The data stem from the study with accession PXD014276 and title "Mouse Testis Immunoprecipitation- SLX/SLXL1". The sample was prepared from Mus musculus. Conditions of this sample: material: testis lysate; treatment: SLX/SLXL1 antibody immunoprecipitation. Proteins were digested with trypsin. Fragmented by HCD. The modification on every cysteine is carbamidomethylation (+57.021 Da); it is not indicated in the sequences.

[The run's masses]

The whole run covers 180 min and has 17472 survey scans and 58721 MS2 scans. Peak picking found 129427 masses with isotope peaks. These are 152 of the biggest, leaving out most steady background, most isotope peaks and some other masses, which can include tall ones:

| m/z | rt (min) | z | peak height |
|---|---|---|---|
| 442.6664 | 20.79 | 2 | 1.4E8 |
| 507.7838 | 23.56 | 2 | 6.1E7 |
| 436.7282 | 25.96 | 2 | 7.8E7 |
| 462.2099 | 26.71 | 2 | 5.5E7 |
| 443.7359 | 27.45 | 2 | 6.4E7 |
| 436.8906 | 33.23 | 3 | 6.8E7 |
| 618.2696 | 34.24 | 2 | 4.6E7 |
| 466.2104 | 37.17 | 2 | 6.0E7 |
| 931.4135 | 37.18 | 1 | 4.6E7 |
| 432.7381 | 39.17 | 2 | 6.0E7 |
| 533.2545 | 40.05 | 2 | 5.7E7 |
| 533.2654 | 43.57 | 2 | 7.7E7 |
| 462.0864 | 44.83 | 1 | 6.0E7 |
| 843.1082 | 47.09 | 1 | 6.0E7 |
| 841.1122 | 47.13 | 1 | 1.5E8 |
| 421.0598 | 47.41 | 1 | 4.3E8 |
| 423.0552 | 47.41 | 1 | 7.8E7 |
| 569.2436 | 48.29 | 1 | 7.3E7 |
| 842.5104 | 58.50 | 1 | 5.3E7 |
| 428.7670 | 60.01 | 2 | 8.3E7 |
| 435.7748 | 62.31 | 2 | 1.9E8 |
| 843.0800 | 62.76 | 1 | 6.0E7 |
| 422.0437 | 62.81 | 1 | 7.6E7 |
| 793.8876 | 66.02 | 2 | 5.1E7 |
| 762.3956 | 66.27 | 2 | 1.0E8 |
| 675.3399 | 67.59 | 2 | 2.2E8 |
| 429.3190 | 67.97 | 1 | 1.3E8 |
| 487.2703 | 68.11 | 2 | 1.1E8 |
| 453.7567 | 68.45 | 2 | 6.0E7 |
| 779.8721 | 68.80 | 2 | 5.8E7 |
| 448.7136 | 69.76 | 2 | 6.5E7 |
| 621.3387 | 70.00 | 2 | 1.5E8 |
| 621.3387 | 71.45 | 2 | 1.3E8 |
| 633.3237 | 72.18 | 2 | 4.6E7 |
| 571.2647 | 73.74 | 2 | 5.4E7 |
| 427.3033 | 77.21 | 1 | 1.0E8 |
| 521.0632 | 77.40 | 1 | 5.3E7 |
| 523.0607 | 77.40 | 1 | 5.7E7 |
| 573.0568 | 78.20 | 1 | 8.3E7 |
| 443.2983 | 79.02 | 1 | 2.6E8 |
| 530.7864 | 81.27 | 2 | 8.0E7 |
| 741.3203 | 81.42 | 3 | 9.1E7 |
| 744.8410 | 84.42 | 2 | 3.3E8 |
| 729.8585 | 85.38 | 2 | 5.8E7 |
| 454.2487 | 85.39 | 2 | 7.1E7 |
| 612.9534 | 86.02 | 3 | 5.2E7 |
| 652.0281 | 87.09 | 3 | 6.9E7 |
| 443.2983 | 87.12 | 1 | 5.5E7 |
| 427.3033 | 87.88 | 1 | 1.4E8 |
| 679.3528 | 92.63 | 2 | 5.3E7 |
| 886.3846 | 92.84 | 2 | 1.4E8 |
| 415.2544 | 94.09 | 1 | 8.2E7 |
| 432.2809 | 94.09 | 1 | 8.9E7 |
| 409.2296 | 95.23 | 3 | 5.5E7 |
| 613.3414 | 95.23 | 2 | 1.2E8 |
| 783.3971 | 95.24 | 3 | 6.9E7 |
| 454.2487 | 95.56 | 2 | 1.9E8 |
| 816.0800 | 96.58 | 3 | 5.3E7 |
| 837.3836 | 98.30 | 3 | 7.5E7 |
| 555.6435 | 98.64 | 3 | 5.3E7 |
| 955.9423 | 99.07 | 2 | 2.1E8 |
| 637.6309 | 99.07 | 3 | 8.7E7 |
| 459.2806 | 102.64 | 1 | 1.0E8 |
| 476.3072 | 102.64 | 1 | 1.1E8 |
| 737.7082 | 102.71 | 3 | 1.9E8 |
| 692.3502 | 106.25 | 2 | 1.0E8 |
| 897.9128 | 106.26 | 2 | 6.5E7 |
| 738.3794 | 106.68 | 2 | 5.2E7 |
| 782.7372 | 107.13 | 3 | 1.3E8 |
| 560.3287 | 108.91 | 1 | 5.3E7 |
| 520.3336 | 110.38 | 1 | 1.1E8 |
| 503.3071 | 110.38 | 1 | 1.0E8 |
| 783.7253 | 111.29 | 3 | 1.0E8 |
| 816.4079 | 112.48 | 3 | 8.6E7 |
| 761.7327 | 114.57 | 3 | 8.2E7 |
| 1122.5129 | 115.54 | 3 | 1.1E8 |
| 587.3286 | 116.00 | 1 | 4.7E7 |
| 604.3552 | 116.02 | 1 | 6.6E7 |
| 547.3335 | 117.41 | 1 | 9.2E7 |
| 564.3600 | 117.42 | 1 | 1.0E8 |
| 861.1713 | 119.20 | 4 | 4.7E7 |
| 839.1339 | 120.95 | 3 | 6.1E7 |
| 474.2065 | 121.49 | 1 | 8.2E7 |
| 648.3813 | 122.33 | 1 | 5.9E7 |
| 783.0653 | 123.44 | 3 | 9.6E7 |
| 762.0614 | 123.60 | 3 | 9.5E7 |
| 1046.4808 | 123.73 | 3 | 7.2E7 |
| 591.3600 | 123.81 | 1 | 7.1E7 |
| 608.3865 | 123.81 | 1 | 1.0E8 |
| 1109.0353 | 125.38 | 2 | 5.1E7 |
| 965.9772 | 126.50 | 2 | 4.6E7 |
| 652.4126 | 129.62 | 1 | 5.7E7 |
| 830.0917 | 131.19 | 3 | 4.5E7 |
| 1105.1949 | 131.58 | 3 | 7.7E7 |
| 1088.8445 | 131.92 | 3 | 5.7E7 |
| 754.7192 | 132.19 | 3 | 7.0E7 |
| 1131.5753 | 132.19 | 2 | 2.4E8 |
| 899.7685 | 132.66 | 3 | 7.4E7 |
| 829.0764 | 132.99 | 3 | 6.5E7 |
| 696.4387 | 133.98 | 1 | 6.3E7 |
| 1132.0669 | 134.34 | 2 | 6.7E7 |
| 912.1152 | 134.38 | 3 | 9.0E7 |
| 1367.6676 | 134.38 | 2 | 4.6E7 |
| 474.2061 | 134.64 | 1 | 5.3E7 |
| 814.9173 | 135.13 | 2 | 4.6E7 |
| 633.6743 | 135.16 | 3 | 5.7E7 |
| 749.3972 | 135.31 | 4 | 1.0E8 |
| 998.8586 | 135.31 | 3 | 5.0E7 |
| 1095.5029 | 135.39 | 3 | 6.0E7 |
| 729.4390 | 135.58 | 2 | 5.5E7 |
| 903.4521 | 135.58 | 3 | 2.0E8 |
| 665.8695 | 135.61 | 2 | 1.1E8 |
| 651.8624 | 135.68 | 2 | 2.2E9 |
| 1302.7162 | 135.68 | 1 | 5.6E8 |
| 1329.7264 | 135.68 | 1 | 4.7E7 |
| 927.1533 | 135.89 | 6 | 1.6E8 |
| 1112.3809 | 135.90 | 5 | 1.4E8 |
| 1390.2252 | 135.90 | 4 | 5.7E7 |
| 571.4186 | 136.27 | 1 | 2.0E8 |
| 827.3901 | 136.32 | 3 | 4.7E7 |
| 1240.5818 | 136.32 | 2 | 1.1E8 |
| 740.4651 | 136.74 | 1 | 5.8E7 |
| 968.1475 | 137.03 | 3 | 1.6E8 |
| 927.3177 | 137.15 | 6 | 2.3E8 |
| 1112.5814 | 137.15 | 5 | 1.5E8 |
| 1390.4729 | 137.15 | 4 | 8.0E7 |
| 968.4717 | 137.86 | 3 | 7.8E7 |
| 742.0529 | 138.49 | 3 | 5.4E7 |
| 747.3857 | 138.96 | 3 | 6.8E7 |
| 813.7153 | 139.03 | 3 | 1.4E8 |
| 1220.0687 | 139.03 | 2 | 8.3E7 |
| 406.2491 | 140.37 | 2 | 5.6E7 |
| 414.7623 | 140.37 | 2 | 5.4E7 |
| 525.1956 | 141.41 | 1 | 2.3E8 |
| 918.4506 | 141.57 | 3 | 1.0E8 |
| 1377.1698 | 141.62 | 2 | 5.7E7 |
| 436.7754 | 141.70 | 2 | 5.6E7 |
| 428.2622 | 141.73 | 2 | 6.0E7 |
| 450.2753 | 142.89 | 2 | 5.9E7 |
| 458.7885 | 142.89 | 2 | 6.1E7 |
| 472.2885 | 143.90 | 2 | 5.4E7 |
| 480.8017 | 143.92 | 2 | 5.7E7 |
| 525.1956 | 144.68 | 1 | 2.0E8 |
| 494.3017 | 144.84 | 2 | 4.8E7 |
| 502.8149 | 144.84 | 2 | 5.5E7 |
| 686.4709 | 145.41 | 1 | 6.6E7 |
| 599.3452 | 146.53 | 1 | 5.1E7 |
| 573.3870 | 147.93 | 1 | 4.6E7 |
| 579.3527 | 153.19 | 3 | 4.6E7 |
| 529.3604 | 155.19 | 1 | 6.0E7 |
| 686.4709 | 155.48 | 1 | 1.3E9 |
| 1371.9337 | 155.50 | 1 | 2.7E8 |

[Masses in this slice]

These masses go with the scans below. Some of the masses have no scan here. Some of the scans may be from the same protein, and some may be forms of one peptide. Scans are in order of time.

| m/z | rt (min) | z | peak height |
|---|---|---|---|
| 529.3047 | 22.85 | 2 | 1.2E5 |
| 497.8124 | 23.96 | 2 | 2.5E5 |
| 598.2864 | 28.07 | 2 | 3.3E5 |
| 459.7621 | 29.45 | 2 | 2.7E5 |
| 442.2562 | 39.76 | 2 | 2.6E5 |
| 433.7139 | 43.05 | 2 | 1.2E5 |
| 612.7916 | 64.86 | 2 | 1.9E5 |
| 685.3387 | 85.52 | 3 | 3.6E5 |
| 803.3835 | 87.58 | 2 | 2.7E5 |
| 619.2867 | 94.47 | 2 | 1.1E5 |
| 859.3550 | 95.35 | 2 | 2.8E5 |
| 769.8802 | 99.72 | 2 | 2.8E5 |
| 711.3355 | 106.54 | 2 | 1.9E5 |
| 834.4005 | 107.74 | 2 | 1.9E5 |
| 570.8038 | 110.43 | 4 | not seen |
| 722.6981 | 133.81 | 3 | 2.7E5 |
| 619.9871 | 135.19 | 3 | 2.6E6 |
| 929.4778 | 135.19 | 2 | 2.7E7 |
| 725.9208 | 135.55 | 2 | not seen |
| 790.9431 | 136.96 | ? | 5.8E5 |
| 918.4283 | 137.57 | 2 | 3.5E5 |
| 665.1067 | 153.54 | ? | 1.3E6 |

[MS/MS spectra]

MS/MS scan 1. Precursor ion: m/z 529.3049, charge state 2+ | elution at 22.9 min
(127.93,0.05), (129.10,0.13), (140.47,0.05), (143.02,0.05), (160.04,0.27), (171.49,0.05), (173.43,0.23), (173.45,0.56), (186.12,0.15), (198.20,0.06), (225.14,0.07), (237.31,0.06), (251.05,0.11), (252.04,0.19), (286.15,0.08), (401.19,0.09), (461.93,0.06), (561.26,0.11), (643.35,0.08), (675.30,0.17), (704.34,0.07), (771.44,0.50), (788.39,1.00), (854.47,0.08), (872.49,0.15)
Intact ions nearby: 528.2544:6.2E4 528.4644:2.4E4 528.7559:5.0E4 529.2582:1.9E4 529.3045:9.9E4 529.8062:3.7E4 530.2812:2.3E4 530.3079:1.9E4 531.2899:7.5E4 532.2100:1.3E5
Best candidate: KGTKAPQ(+0.98)AAGK
Chance of being right: 60%
Protein: Obg-like ATPase 1 (Ola1, Q9CZ30), if the peptide is right
Marked peaks:
(127.93,0.05) <n/a>, (129.10,0.13) <y1-H2O>, (140.47,0.05) <n/a>, (143.02,0.05) <n/a>, (160.04,0.27) <n/a>, (171.49,0.05) <n/a>, (173.43,0.23) <n/a>, (173.45,0.56) <n/a>, (186.12,0.15) <b2>, (198.20,0.06) <n/a>, (225.14,0.07) <n/a>, (237.31,0.06) <n/a>, (251.05,0.11) <n/a>, (252.04,0.19) <n/a>, (286.15,0.08) <n/a>, (401.19,0.09) <n/a>, (461.93,0.06) <n/a>, (561.26,0.11) <n/a>, (643.35,0.08) <y7>, (675.30,0.17) <n/a>, (704.34,0.07) <n/a>, (771.44,0.50) <y8>, (788.39,1.00) <n/a>, (854.47,0.08) <b9>, (872.49,0.15) <y9>

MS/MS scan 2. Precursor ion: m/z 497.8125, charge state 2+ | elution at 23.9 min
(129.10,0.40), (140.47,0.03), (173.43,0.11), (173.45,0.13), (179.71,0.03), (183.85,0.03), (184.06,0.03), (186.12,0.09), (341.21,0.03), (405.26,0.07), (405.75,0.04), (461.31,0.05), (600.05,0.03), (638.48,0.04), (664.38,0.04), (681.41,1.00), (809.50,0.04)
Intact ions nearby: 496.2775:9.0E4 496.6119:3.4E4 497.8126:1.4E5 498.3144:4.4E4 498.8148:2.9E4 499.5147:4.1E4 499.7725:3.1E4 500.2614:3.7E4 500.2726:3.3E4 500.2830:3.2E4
Best candidate: GKKPGLAPAR
Chance of being right: 60%
Protein: Histone H1t (H1-6, Q07133), if the peptide is right
Marked peaks:
(129.10,0.40) <n/a>, (140.47,0.03) <n/a>, (173.43,0.11) <n/a>, (173.45,0.13) <n/a>, (179.71,0.03) <n/a>, (183.85,0.03) <n/a>, (184.06,0.03) <n/a>, (186.12,0.09) <b2>, (341.21,0.03) <y7++>, (405.26,0.07) <y8++>, (405.75,0.04) <n/a>, (461.31,0.05) <n/a>, (600.05,0.03) <n/a>, (638.48,0.04) <n/a>, (664.38,0.04) <y7-NH3>, (681.41,1.00) <y7>, (809.50,0.04) <y8>

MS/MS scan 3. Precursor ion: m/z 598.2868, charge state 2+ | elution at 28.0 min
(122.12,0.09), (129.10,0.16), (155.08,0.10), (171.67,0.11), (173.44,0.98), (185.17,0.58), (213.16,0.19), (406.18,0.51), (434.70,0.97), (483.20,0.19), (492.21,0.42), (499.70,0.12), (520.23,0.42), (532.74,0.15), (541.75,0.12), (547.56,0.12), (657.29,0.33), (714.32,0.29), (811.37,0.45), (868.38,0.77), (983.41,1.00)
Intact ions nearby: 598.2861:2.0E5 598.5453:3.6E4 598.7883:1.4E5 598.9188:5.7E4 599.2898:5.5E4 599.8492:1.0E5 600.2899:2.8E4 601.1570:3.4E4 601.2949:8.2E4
Best candidate: LVDGPGHCQGR
Chance of being right: 99%
Protein: CD5 antigen-like (Cd5l, Q9QWK4)
Marked peaks:
(122.12,0.09) <n/a>, (129.10,0.16) <n/a>, (155.08,0.10) <int(GP)>, (171.67,0.11) <n/a>, (173.44,0.98) <n/a>, (185.17,0.58) <a2>, (213.16,0.19) <b2>, (406.18,0.51) <y7++>, (434.70,0.97) <y8++>, (483.20,0.19) <y9-H2O++>, (492.21,0.42) <y9++>, (499.70,0.12) <n/a>, (520.23,0.42) <y4>, (532.74,0.15) <y10-H2O++>, (541.75,0.12) <y10++>, (547.56,0.12) <n/a>, (657.29,0.33) <y5>, (714.32,0.29) <y6>, (811.37,0.45) <y7>, (868.38,0.77) <y8>, (983.41,1.00) <y9>

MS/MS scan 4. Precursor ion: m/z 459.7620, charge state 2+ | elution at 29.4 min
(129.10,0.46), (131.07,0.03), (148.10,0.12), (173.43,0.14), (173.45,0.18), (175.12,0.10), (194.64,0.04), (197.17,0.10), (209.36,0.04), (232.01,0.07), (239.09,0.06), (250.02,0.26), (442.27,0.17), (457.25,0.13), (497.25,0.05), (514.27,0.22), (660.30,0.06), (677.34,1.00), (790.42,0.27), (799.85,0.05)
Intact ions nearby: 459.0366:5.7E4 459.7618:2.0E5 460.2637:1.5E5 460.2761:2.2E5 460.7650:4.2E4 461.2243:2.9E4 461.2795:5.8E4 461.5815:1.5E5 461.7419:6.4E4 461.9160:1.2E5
Best candidate: KIYGPGAGR
Chance of being right: 99%
Protein: CD5 antigen-like (Cd5l, Q9QWK4)
Marked peaks:
(129.10,0.46) <n/a>, (131.07,0.03) <n/a>, (148.10,0.12) <n/a>, (173.43,0.14) <n/a>, (173.45,0.18) <n/a>, (175.12,0.10) <y1>, (194.64,0.04) <n/a>, (197.17,0.10) <n/a>, (209.36,0.04) <n/a>, (232.01,0.07) <n/a>, (239.09,0.06) <n/a>, (250.02,0.26) <n/a>, (442.27,0.17) <n/a>, (457.25,0.13) <y5>, (497.25,0.05) <y6-NH3>, (514.27,0.22) <y6>, (660.30,0.06) <y7-NH3>, (677.34,1.00) <y7>, (790.42,0.27) <y8>, (799.85,0.05) <n/a>

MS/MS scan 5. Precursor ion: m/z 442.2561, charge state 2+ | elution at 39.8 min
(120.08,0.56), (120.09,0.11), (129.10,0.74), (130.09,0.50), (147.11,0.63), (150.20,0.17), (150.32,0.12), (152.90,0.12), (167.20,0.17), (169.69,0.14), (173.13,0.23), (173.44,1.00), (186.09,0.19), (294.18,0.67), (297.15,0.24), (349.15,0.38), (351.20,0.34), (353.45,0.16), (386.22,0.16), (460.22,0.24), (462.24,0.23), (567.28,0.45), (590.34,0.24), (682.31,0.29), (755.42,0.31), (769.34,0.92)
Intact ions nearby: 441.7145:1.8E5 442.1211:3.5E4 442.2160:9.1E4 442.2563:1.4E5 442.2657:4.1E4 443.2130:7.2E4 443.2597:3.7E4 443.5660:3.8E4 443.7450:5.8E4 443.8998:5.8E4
Best candidate: KGQYIFK
Chance of being right: 60%
Marked peaks:
(120.08,0.56) <Imm-F>, (120.09,0.11) <n/a>, (129.10,0.74) <y1-H2O>, (130.09,0.50) <y1-NH3>, (147.11,0.63) <y1>, (150.20,0.17) <n/a>, (150.32,0.12) <n/a>, (152.90,0.12) <n/a>, (167.20,0.17) <n/a>, (169.69,0.14) <n/a>, (173.13,0.23) <n/a>, (173.44,1.00) <n/a>, (186.09,0.19) <n/a>, (294.18,0.67) <y2>, (297.15,0.24) <b3-NH3>, (349.15,0.38) <int(GQY)>, (351.20,0.34) <n/a>, (353.45,0.16) <n/a>, (386.22,0.16) <n/a>, (460.22,0.24) <b4-NH3>, (462.24,0.23) <int(GQYI)>, (567.28,0.45) <n/a>, (590.34,0.24) <b5>, (682.31,0.29) <n/a>, (755.42,0.31) <y6>, (769.34,0.92) <n/a>
Probable co-eluting peptide: ISDSEGFK, charge 2, m/z 441.71; its peaks: 351.20 y3, 567.28 y5, 682.31 y6, 769.34 y7

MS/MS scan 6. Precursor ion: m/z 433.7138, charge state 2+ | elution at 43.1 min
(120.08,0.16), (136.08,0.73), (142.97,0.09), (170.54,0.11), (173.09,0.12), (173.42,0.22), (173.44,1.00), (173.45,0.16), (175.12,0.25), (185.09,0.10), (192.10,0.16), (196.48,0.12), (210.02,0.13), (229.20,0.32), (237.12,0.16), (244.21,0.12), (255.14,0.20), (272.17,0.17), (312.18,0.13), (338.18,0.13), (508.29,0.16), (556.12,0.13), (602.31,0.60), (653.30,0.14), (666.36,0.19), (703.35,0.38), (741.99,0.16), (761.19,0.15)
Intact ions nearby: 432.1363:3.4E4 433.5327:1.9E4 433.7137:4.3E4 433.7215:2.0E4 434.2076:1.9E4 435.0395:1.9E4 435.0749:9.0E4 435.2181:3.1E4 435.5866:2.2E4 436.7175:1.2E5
Best candidate: YTGCLPR
Chance of being right: 95%
Protein: Sperm microtubule inner protein 6 (SPMIP6, Q2MH31)
Marked peaks:
(120.08,0.16) <n/a>, (136.08,0.73) <Imm-Y>, (142.97,0.09) <n/a>, (170.54,0.11) <n/a>, (173.09,0.12) <n/a>, (173.42,0.22) <n/a>, (173.44,1.00) <n/a>, (173.45,0.16) <n/a>, (175.12,0.25) <y1>, (185.09,0.10) <n/a>, (192.10,0.16) <n/a>, (196.48,0.12) <n/a>, (210.02,0.13) <n/a>, (229.20,0.32) <n/a>, (237.12,0.16) <a2>, (244.21,0.12) <n/a>, (255.14,0.20) <y2-NH3>, (272.17,0.17) <y2>, (312.18,0.13) <n/a>, (338.18,0.13) <n/a>, (508.29,0.16) <n/a>, (556.12,0.13) <n/a>, (602.31,0.60) <y5>, (653.30,0.14) <n/a>, (666.36,0.19) <n/a>, (703.35,0.38) <y6>, (741.99,0.16) <n/a>, (761.19,0.15) <n/a>

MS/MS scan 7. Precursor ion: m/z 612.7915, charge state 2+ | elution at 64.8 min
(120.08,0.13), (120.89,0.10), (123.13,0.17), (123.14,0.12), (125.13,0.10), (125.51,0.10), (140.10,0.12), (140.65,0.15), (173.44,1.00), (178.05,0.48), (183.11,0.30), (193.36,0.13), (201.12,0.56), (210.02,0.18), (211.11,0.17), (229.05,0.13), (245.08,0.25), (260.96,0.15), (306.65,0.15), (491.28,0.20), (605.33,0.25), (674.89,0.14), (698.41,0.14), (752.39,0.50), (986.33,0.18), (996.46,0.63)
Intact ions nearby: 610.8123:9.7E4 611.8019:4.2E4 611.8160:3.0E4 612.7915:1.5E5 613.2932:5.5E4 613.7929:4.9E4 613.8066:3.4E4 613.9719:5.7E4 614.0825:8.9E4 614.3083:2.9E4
Best candidate: EVDEFNSSGLK
Chance of being right: 90%
Protein: LY6/PLAUR domain containing 9 (Lypd9, Q8C5Z9)
Marked peaks:
(120.08,0.13) <Imm-F>, (120.89,0.10) <n/a>, (123.13,0.17) <n/a>, (123.14,0.12) <n/a>, (125.13,0.10) <n/a>, (125.51,0.10) <n/a>, (140.10,0.12) <n/a>, (140.65,0.15) <n/a>, (173.44,1.00) <n/a>, (178.05,0.48) <n/a>, (183.11,0.30) <n/a>, (193.36,0.13) <n/a>, (201.12,0.56) <a2>, (210.02,0.18) <n/a>, (211.11,0.17) <b2-H2O>, (229.05,0.13) <n/a>, (245.08,0.25) <n/a>, (260.96,0.15) <n/a>, (306.65,0.15) <n/a>, (491.28,0.20) <y5>, (605.33,0.25) <y6>, (674.89,0.14) <n/a>, (698.41,0.14) <n/a>, (752.39,0.50) <y7>, (986.33,0.18) <n/a>, (996.46,0.63) <y9>

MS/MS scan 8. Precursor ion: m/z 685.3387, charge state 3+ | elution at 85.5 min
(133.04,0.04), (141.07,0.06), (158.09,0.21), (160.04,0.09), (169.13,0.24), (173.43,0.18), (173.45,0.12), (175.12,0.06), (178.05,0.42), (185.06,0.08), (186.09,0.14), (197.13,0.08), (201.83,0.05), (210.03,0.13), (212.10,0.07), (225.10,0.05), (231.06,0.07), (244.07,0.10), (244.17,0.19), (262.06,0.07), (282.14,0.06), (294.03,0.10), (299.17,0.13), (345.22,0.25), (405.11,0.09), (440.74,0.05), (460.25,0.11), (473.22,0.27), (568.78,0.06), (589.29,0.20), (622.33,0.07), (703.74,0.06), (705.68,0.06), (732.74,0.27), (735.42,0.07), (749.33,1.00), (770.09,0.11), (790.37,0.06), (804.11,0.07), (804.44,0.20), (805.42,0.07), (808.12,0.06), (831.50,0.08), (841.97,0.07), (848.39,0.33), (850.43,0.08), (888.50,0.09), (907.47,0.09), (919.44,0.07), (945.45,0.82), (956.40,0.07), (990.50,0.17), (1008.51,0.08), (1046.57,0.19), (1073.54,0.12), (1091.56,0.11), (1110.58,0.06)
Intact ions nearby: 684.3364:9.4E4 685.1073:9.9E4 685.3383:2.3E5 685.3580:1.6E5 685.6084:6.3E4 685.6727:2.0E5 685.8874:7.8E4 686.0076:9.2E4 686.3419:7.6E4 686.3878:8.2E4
Best candidate: NALVSHLDGTTPVCEDIGR
Chance of being right: 99%
Protein: Cytochrome b-c1 complex subunit 1, mitochondrial (Uqcrc1, Q9CZ13)
Marked peaks:
(133.04,0.04) <Imm-C(cam)>, (141.07,0.06) <n/a>, (158.09,0.21) <a2>, (160.04,0.09) <n/a>, (169.13,0.24) <int(PV-CO)>, (173.43,0.18) <n/a>, (173.45,0.12) <n/a>, (175.12,0.06) <y1>, (178.05,0.42) <n/a>, (185.06,0.08) <n/a>, (186.09,0.14) <b2>, (197.13,0.08) <int(PV)>, (201.83,0.05) <n/a>, (210.03,0.13) <n/a>, (212.10,0.07) <n/a>, (225.10,0.05) <int(SH)>, (231.06,0.07) <n/a>, (244.07,0.10) <n/a>, (244.17,0.19) <n/a>, (262.06,0.07) <n/a>, (282.14,0.06) <b3-NH3>, (294.03,0.10) <n/a>, (299.17,0.13) <b3>, (345.22,0.25) <y3>, (405.11,0.09) <int(CED)>, (440.74,0.05) <n/a>, (460.25,0.11) <y4>, (473.22,0.27) <y8++>, (568.78,0.06) <n/a>, (589.29,0.20) <y5>, (622.33,0.07) <b6>, (703.74,0.06) <n/a>, (705.68,0.06) <n/a>, (732.74,0.27) <n/a>, (735.42,0.07) <b7>, (749.33,1.00) <y6>, (770.09,0.11) <n/a>, (790.37,0.06) <n/a>, (804.11,0.07) <n/a>, (804.44,0.20) <n/a>, (805.42,0.07) <n/a>, (808.12,0.06) <n/a>, (831.50,0.08) <n/a>, (841.97,0.07) <n/a>, (848.39,0.33) <y7>, (850.43,0.08) <b8>, (888.50,0.09) <n/a>, (907.47,0.09) <b9>, (919.44,0.07) <n/a>, (945.45,0.82) <y8>, (956.40,0.07) <n/a>, (990.50,0.17) <b10-H2O>, (1008.51,0.08) <b10>, (1046.57,0.19) <n/a>, (1073.54,0.12) <n/a>, (1091.56,0.11) <b11-H2O>, (1110.58,0.06) <n/a>

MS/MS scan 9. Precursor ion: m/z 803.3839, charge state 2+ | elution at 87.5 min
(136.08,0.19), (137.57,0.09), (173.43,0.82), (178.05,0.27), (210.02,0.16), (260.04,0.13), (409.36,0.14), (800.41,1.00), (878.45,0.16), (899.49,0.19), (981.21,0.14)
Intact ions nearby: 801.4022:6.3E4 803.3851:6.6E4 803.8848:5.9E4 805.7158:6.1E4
Best candidate: VYEEDAVPGLTPCR
Chance of being right: 60%
Protein: Cytochrome b-c1 complex subunit 1, mitochondrial (Uqcrc1, Q9CZ13), if the peptide is right
Marked peaks:
(136.08,0.19) <Imm-Y>, (137.57,0.09) <n/a>, (173.43,0.82) <n/a>, (178.05,0.27) <n/a>, (210.02,0.16) <n/a>, (260.04,0.13) <n/a>, (409.36,0.14) <n/a>, (800.41,1.00) <y7>, (878.45,0.16) <n/a>, (899.49,0.19) <y8>, (981.21,0.14) <n/a>

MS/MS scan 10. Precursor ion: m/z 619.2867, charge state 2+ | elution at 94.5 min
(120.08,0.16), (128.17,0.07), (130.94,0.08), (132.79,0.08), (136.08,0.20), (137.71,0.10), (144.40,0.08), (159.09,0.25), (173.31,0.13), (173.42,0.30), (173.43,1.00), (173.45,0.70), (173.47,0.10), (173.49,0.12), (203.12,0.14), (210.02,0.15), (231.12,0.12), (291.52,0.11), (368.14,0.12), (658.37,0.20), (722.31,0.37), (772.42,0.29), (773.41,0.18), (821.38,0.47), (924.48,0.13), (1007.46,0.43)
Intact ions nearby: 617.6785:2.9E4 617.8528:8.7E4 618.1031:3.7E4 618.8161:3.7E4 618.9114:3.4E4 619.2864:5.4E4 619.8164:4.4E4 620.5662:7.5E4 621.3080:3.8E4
Best candidate: VMWVCNLCR
Chance of being right: 90%
Protein: Regulating synaptic membrane exocytosis protein 2 (Rims2, Q9EQZ7) (or a close relative)
Marked peaks:
(120.08,0.16) <n/a>, (128.17,0.07) <n/a>, (130.94,0.08) <n/a>, (132.79,0.08) <n/a>, (136.08,0.20) <n/a>, (137.71,0.10) <n/a>, (144.40,0.08) <n/a>, (159.09,0.25) <Imm-W>, (173.31,0.13) <n/a>, (173.42,0.30) <n/a>, (173.43,1.00) <n/a>, (173.45,0.70) <n/a>, (173.47,0.10) <n/a>, (173.49,0.12) <n/a>, (203.12,0.14) <a2>, (210.02,0.15) <n/a>, (231.12,0.12) <b2>, (291.52,0.11) <n/a>, (368.14,0.12) <n/a>, (658.37,0.20) <n/a>, (722.31,0.37) <y5>, (772.42,0.29) <n/a>, (773.41,0.18) <n/a>, (821.38,0.47) <y6>, (924.48,0.13) <n/a>, (1007.46,0.43) <y7>

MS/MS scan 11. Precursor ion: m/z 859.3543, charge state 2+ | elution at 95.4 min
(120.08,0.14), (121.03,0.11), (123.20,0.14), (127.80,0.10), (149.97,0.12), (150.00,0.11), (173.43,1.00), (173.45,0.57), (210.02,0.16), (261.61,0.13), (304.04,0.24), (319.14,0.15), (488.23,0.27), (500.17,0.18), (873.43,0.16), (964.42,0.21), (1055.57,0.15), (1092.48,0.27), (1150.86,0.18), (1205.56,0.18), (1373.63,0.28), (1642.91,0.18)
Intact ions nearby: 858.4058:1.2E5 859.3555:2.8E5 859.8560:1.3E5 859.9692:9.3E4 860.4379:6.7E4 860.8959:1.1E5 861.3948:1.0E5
Best candidate: no confident match

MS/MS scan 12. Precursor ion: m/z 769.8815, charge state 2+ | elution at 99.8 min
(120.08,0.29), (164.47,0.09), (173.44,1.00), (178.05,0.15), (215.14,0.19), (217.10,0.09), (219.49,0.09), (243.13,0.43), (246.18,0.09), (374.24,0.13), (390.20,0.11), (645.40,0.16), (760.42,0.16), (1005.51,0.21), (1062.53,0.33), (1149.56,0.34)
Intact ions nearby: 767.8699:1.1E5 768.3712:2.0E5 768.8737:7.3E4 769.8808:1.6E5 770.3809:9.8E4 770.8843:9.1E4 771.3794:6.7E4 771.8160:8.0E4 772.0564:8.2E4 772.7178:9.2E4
Best candidate: LEFSGGGMDATVQVK
Chance of being right: 99%
Protein: Testis-expressed protein 101 (Tex101, Q9JMI7)
Marked peaks:
(120.08,0.29) <Imm-F>, (164.47,0.09) <n/a>, (173.44,1.00) <n/a>, (178.05,0.15) <n/a>, (215.14,0.19) <a2>, (217.10,0.09) <n/a>, (219.49,0.09) <n/a>, (243.13,0.43) <b2>, (246.18,0.09) <y2>, (374.24,0.13) <y3>, (390.20,0.11) <b3>, (645.40,0.16) <y6>, (760.42,0.16) <y7>, (1005.51,0.21) <y10>, (1062.53,0.33) <y11>, (1149.56,0.34) <y12>

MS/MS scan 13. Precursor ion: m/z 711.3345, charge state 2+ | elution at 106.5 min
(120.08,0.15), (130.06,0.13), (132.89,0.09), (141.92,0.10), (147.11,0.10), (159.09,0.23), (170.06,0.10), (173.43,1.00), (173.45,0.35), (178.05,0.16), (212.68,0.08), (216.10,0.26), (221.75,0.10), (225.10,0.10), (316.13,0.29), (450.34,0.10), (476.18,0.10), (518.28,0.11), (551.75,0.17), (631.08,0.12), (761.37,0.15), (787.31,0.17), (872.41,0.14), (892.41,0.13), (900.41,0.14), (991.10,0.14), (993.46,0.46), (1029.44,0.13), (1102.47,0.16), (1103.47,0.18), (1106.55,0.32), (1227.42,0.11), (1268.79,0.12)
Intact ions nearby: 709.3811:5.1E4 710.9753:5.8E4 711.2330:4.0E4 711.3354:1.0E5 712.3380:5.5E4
Best candidate: WEITMNEIEEK
Chance of being right: 99%
Protein: LY6/PLAUR domain containing 9 (Lypd9, Q8C5Z9)
Marked peaks:
(120.08,0.15) <n/a>, (130.06,0.13) <n/a>, (132.89,0.09) <n/a>, (141.92,0.10) <n/a>, (147.11,0.10) <y1>, (159.09,0.23) <Imm-W>, (170.06,0.10) <n/a>, (173.43,1.00) <n/a>, (173.45,0.35) <n/a>, (178.05,0.16) <n/a>, (212.68,0.08) <n/a>, (216.10,0.26) <n/a>, (221.75,0.10) <n/a>, (225.10,0.10) <n/a>, (316.13,0.29) <b2>, (450.34,0.10) <n/a>, (476.18,0.10) <int(TMNE)>, (518.28,0.11) <y4>, (551.75,0.17) <n/a>, (631.08,0.12) <n/a>, (761.37,0.15) <y6>, (787.31,0.17) <n/a>, (872.41,0.14) <n/a>, (892.41,0.13) <y7>, (900.41,0.14) <n/a>, (991.10,0.14) <n/a>, (993.46,0.46) <y8>, (1029.44,0.13) <n/a>, (1102.47,0.16) <n/a>, (1103.47,0.18) <n/a>, (1106.55,0.32) <y9>, (1227.42,0.11) <n/a>, (1268.79,0.12) <n/a>

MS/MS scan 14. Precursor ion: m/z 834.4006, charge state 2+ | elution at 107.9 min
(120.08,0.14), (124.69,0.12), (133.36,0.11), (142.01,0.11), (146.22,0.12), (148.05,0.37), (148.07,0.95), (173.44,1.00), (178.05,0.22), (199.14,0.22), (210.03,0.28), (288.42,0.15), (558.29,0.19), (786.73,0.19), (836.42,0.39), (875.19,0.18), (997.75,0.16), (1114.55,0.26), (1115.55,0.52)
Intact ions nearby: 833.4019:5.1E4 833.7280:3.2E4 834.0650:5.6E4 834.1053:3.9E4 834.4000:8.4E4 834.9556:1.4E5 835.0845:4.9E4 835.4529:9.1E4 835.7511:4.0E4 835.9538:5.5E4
Best candidate: unassigned

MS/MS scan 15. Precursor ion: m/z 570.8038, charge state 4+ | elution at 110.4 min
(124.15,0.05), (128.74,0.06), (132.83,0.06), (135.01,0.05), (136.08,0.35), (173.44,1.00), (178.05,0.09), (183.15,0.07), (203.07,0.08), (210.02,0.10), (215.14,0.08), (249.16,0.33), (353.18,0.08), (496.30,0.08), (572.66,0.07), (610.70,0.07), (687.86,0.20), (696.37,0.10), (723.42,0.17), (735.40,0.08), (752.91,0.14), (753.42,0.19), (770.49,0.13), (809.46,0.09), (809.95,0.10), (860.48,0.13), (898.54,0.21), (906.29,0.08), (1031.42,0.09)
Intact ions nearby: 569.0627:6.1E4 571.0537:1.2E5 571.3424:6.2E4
Best candidate: YISDSPILQQFQHNIHLAR
Chance of being right: 90%
Protein: Nicotinamide/nicotinic acid mononucleotide adenylyltransferase 3 (Nmnat3, Q99JR6)
Marked peaks:
(124.15,0.05) <n/a>, (128.74,0.06) <n/a>, (132.83,0.06) <n/a>, (135.01,0.05) <n/a>, (136.08,0.35) <Imm-Y>, (173.44,1.00) <n/a>, (178.05,0.09) <n/a>, (183.15,0.07) <n/a>, (203.07,0.08) <n/a>, (210.02,0.10) <n/a>, (215.14,0.08) <n/a>, (249.16,0.33) <a2>, (353.18,0.08) <n/a>, (496.30,0.08) <y4>, (572.66,0.07) <n/a>, (610.70,0.07) <n/a>, (687.86,0.20) <y11-NH3++>, (696.37,0.10) <y11++>, (723.42,0.17) <y6>, (735.40,0.08) <n/a>, (752.91,0.14) <y12++>, (753.42,0.19) <y12++ isotope>, (770.49,0.13) <n/a>, (809.46,0.09) <y13++>, (809.95,0.10) <y13++ isotope>, (860.48,0.13) <y7>, (898.54,0.21) <n/a>, (906.29,0.08) <n/a>, (1031.42,0.09) <n/a>

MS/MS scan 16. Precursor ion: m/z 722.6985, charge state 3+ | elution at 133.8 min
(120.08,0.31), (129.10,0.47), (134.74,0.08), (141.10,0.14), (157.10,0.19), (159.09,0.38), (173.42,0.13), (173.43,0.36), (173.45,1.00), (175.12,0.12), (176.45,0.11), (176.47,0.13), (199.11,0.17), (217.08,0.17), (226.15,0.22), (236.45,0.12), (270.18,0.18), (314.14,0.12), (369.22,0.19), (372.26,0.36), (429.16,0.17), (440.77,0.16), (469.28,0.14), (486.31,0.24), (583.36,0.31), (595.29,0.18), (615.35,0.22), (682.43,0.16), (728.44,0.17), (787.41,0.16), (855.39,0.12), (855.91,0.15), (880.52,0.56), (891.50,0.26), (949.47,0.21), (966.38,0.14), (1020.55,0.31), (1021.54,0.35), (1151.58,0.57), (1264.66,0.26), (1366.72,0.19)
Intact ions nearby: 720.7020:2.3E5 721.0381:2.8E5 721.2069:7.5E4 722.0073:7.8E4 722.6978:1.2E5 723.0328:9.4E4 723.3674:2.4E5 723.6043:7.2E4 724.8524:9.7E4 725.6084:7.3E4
Best candidate: GVIWSEETLMEYLENPKK
Chance of being right: 99%
Protein: Cytochrome c, testis-specific (Cyct, P00015)
Marked peaks:
(120.08,0.31) <n/a>, (129.10,0.47) <a2>, (134.74,0.08) <n/a>, (141.10,0.14) <n/a>, (157.10,0.19) <b2>, (159.09,0.38) <Imm-W>, (173.42,0.13) <n/a>, (173.43,0.36) <n/a>, (173.45,1.00) <n/a>, (175.12,0.12) <n/a>, (176.45,0.11) <n/a>, (176.47,0.13) <n/a>, (199.11,0.17) <n/a>, (217.08,0.17) <n/a>, (226.15,0.22) <n/a>, (236.45,0.12) <n/a>, (270.18,0.18) <b3>, (314.14,0.12) <n/a>, (369.22,0.19) <n/a>, (372.26,0.36) <y3>, (429.16,0.17) <n/a>, (440.77,0.16) <n/a>, (469.28,0.14) <y4-NH3>, (486.31,0.24) <y4>, (583.36,0.31) <n/a>, (595.29,0.18) <n/a>, (615.35,0.22) <y5>, (682.43,0.16) <n/a>, (728.44,0.17) <y6>, (787.41,0.16) <n/a>, (855.39,0.12) <n/a>, (855.91,0.15) <y14++>, (880.52,0.56) <n/a>, (891.50,0.26) <y7>, (949.47,0.21) <n/a>, (966.38,0.14) <n/a>, (1020.55,0.31) <y8>, (1021.54,0.35) <n/a>, (1151.58,0.57) <y9>, (1264.66,0.26) <y10>, (1366.72,0.19) <n/a>

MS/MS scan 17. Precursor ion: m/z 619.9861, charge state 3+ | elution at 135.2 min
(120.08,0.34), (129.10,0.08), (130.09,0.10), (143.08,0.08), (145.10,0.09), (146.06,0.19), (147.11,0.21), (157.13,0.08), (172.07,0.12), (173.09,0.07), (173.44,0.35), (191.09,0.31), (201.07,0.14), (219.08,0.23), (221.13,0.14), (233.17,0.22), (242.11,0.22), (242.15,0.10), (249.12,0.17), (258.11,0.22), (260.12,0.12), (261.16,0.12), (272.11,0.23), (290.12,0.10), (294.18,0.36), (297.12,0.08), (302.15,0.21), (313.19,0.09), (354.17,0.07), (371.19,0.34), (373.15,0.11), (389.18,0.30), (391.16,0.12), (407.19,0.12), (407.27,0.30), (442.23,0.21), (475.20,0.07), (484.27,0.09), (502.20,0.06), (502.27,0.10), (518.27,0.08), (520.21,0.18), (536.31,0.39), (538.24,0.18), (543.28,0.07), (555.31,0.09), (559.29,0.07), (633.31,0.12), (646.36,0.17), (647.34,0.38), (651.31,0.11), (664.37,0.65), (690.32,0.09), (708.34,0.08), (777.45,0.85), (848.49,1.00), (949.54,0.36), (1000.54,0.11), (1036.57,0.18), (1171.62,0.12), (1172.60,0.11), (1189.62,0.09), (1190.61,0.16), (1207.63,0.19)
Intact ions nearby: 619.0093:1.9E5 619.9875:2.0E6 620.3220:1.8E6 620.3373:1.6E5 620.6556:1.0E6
Best candidate: MSATFIGNSTAIQELFK
Chance of being right: 90%
Also possible: M(+15.99)AATFIGNSTAIQELFK [10%]
Protein: Tubulin beta-4B chain (Tubb4b, P68372) (or a close relative)
Marked peaks (first sequence):
(120.08,0.34) <Imm-F>, (129.10,0.08) <y1-H2O>, (130.09,0.10) <y1-NH3>, (143.08,0.08) <n/a>, (145.10,0.09) <int(AT-CO)>, (146.06,0.19) <n/a>, (147.11,0.21) <y1>, (157.13,0.08) <n/a>, (172.07,0.12) <int(GN)>, (173.09,0.07) <int(AT)>, (173.44,0.35) <n/a>, (191.09,0.31) <a2>, (201.07,0.14) <b2-H2O>, (219.08,0.23) <b2>, (221.13,0.14) <int(TF-CO)>, (233.17,0.22) <int(FI-CO)>, (242.11,0.22) <int(SAT-H2O)>, (242.15,0.10) <n/a>, (249.12,0.17) <int(TF)>, (258.11,0.22) <int(QE)>, (260.12,0.12) <int(SAT)>, (261.16,0.12) <int(FI)>, (272.11,0.23) <b3-H2O>, (290.12,0.10) <b3>, (294.18,0.36) <y2>, (297.12,0.08) <n/a>, (302.15,0.21) <n/a>, (313.19,0.09) <int(AIQ)>, (354.17,0.07) <n/a>, (371.19,0.34) <int(IQE)>, (373.15,0.11) <b4-H2O>, (389.18,0.30) <n/a>, (391.16,0.12) <b4>, (407.19,0.12) <int(SATF)>, (407.27,0.30) <y3>, (442.23,0.21) <int(AIQE)>, (475.20,0.07) <n/a>, (484.27,0.09) <int(IQEL)>, (502.20,0.06) <n/a>, (502.27,0.10) <n/a>, (518.27,0.08) <n/a>, (520.21,0.18) <n/a>, (536.31,0.39) <y4>, (538.24,0.18) <b5>, (543.28,0.07) <n/a>, (555.31,0.09) <n/a>, (559.29,0.07) <n/a>, (633.31,0.12) <b6-H2O>, (646.36,0.17) <y5-H2O>, (647.34,0.38) <y5-NH3>, (651.31,0.11) <b6>, (664.37,0.65) <y5>, (690.32,0.09) <n/a>, (708.34,0.08) <b7>, (777.45,0.85) <y6>, (848.49,1.00) <y7>, (949.54,0.36) <y8>, (1000.54,0.11) <n/a>, (1036.57,0.18) <y9>, (1171.62,0.12) <n/a>, (1172.60,0.11) <n/a>, (1189.62,0.09) <y11-H2O>, (1190.61,0.16) <y11-NH3>, (1207.63,0.19) <y11>

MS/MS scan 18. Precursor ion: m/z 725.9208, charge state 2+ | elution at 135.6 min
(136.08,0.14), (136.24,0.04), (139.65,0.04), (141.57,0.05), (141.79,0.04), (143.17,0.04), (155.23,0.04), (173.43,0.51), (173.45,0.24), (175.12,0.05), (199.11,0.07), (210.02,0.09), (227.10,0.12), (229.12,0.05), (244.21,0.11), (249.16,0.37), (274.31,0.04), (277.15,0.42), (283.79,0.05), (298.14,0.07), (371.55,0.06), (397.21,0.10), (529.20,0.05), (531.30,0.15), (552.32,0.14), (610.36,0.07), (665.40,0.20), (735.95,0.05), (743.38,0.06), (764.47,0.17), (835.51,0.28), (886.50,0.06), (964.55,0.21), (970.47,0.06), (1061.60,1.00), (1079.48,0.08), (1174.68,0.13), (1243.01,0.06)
Best candidate: YLLPEAVITYIR
Chance of being right: 99%
Protein: Nicotinamide/nicotinic acid mononucleotide adenylyltransferase 3 (Nmnat3, Q99JR6)
Marked peaks:
(136.08,0.14) <Imm-Y>, (136.24,0.04) <n/a>, (139.65,0.04) <n/a>, (141.57,0.05) <n/a>, (141.79,0.04) <n/a>, (143.17,0.04) <n/a>, (155.23,0.04) <n/a>, (173.43,0.51) <n/a>, (173.45,0.24) <n/a>, (175.12,0.05) <y1>, (199.11,0.07) <int(PE-CO)>, (210.02,0.09) <n/a>, (227.10,0.12) <int(PE)>, (229.12,0.05) <n/a>, (244.21,0.11) <n/a>, (249.16,0.37) <a2>, (274.31,0.04) <n/a>, (277.15,0.42) <b2>, (283.79,0.05) <n/a>, (298.14,0.07) <int(PEA)>, (371.55,0.06) <n/a>, (397.21,0.10) <int(PEAV)>, (529.20,0.05) <n/a>, (531.30,0.15) <y9++>, (552.32,0.14) <y4>, (610.36,0.07) <n/a>, (665.40,0.20) <y5>, (735.95,0.05) <n/a>, (743.38,0.06) <n/a>, (764.47,0.17) <y6>, (835.51,0.28) <y7>, (886.50,0.06) <n/a>, (964.55,0.21) <y8>, (970.47,0.06) <n/a>, (1061.60,1.00) <y9>, (1079.48,0.08) <n/a>, (1174.68,0.13) <y10>, (1243.01,0.06) <n/a>

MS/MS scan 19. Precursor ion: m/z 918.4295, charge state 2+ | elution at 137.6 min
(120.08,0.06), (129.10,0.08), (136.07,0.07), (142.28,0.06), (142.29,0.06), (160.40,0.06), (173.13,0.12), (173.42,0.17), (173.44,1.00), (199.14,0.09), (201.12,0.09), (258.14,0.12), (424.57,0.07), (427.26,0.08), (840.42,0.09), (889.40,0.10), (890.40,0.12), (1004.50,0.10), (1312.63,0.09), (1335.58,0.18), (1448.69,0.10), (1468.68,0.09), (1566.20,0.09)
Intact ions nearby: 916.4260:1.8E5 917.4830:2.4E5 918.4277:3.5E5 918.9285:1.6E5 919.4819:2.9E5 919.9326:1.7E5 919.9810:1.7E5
Best candidate: TVGMLSNMISFYDMAR
Chance of being right: 60%
Protein: V-type proton ATPase catalytic subunit A (Atp6v1a, P50516), if the peptide is right
Marked peaks:
(120.08,0.06) <Imm-F>, (129.10,0.08) <n/a>, (136.07,0.07) <Imm-Y>, (142.28,0.06) <n/a>, (142.29,0.06) <n/a>, (160.40,0.06) <n/a>, (173.13,0.12) <a2>, (173.42,0.17) <n/a>, (173.44,1.00) <n/a>, (199.14,0.09) <n/a>, (201.12,0.09) <b2>, (258.14,0.12) <b3>, (424.57,0.07) <n/a>, (427.26,0.08) <n/a>, (840.42,0.09) <n/a>, (889.40,0.10) <y7>, (890.40,0.12) <n/a>, (1004.50,0.10) <n/a>, (1312.63,0.09) <n/a>, (1335.58,0.18) <n/a>, (1448.69,0.10) <n/a>, (1468.68,0.09) <n/a>, (1566.20,0.09) <n/a>

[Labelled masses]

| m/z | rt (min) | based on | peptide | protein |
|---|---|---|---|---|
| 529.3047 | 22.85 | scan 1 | KGTKAPQ(+0.98)AAGK (uncertain) | Ola1, if the peptide is right |
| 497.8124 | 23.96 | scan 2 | GKKPGLAPAR (uncertain) | H1-6, if the peptide is right |
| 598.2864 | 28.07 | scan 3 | LVDGPGHCQGR | Cd5l |
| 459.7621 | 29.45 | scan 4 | KIYGPGAGR | Cd5l |
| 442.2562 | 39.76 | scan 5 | KGQYIFK (uncertain) | - |
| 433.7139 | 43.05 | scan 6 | YTGCLPR | SPMIP6 |
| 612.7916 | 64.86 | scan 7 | EVDEFNSSGLK | Lypd9 |
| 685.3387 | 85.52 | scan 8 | NALVSHLDGTTPVCEDIGR | Uqcrc1 |
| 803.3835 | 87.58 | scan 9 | VYEEDAVPGLTPCR (uncertain) | Uqcrc1, if the peptide is right |
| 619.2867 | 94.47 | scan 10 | VMWVCNLCR | Rims2 (or a close relative) |
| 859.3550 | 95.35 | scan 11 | not assigned | - |
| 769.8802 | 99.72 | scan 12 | LEFSGGGMDATVQVK | Tex101 |
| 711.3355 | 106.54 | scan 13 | WEITMNEIEEK | Lypd9 |
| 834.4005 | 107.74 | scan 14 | not assigned | - |
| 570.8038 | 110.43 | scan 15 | YISDSPILQQFQHNIHLAR | Nmnat3 |
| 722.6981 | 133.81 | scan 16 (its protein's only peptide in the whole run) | GVIWSEETLMEYLENPKK | Cyct (rests on one peptide) |
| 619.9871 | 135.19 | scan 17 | MSATFIGNSTAIQELFK | Tubb4b (or a close relative) |
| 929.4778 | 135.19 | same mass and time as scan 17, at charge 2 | MSATFIGNSTAIQELFK | Tubb4b (or a close relative) |
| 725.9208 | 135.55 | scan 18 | YLLPEAVITYIR | Nmnat3 |
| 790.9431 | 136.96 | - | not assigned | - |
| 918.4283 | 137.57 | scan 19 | TVGMLSNMISFYDMAR (uncertain) | Atp6v1a, if the peptide is right |
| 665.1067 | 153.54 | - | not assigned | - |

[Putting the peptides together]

- Scans 3 and 4: 2 peptides of CD5 antigen-like (Cd5l, Q9QWK4). These scans cover residues 143-153 and 301-309 of its 352 residues.
- Scans 7 and 13: 2 peptides of LY6/PLAUR domain containing 9 (Lypd9, Q8C5Z9). These scans cover residues 25-46 of its 145 residues.
- Scans 15 and 18: 2 peptides of Nicotinamide/nicotinic acid mononucleotide adenylyltransferase 3 (Nmnat3, Q99JR6). These scans cover residues 174-192 and 216-227 of its 245 residues.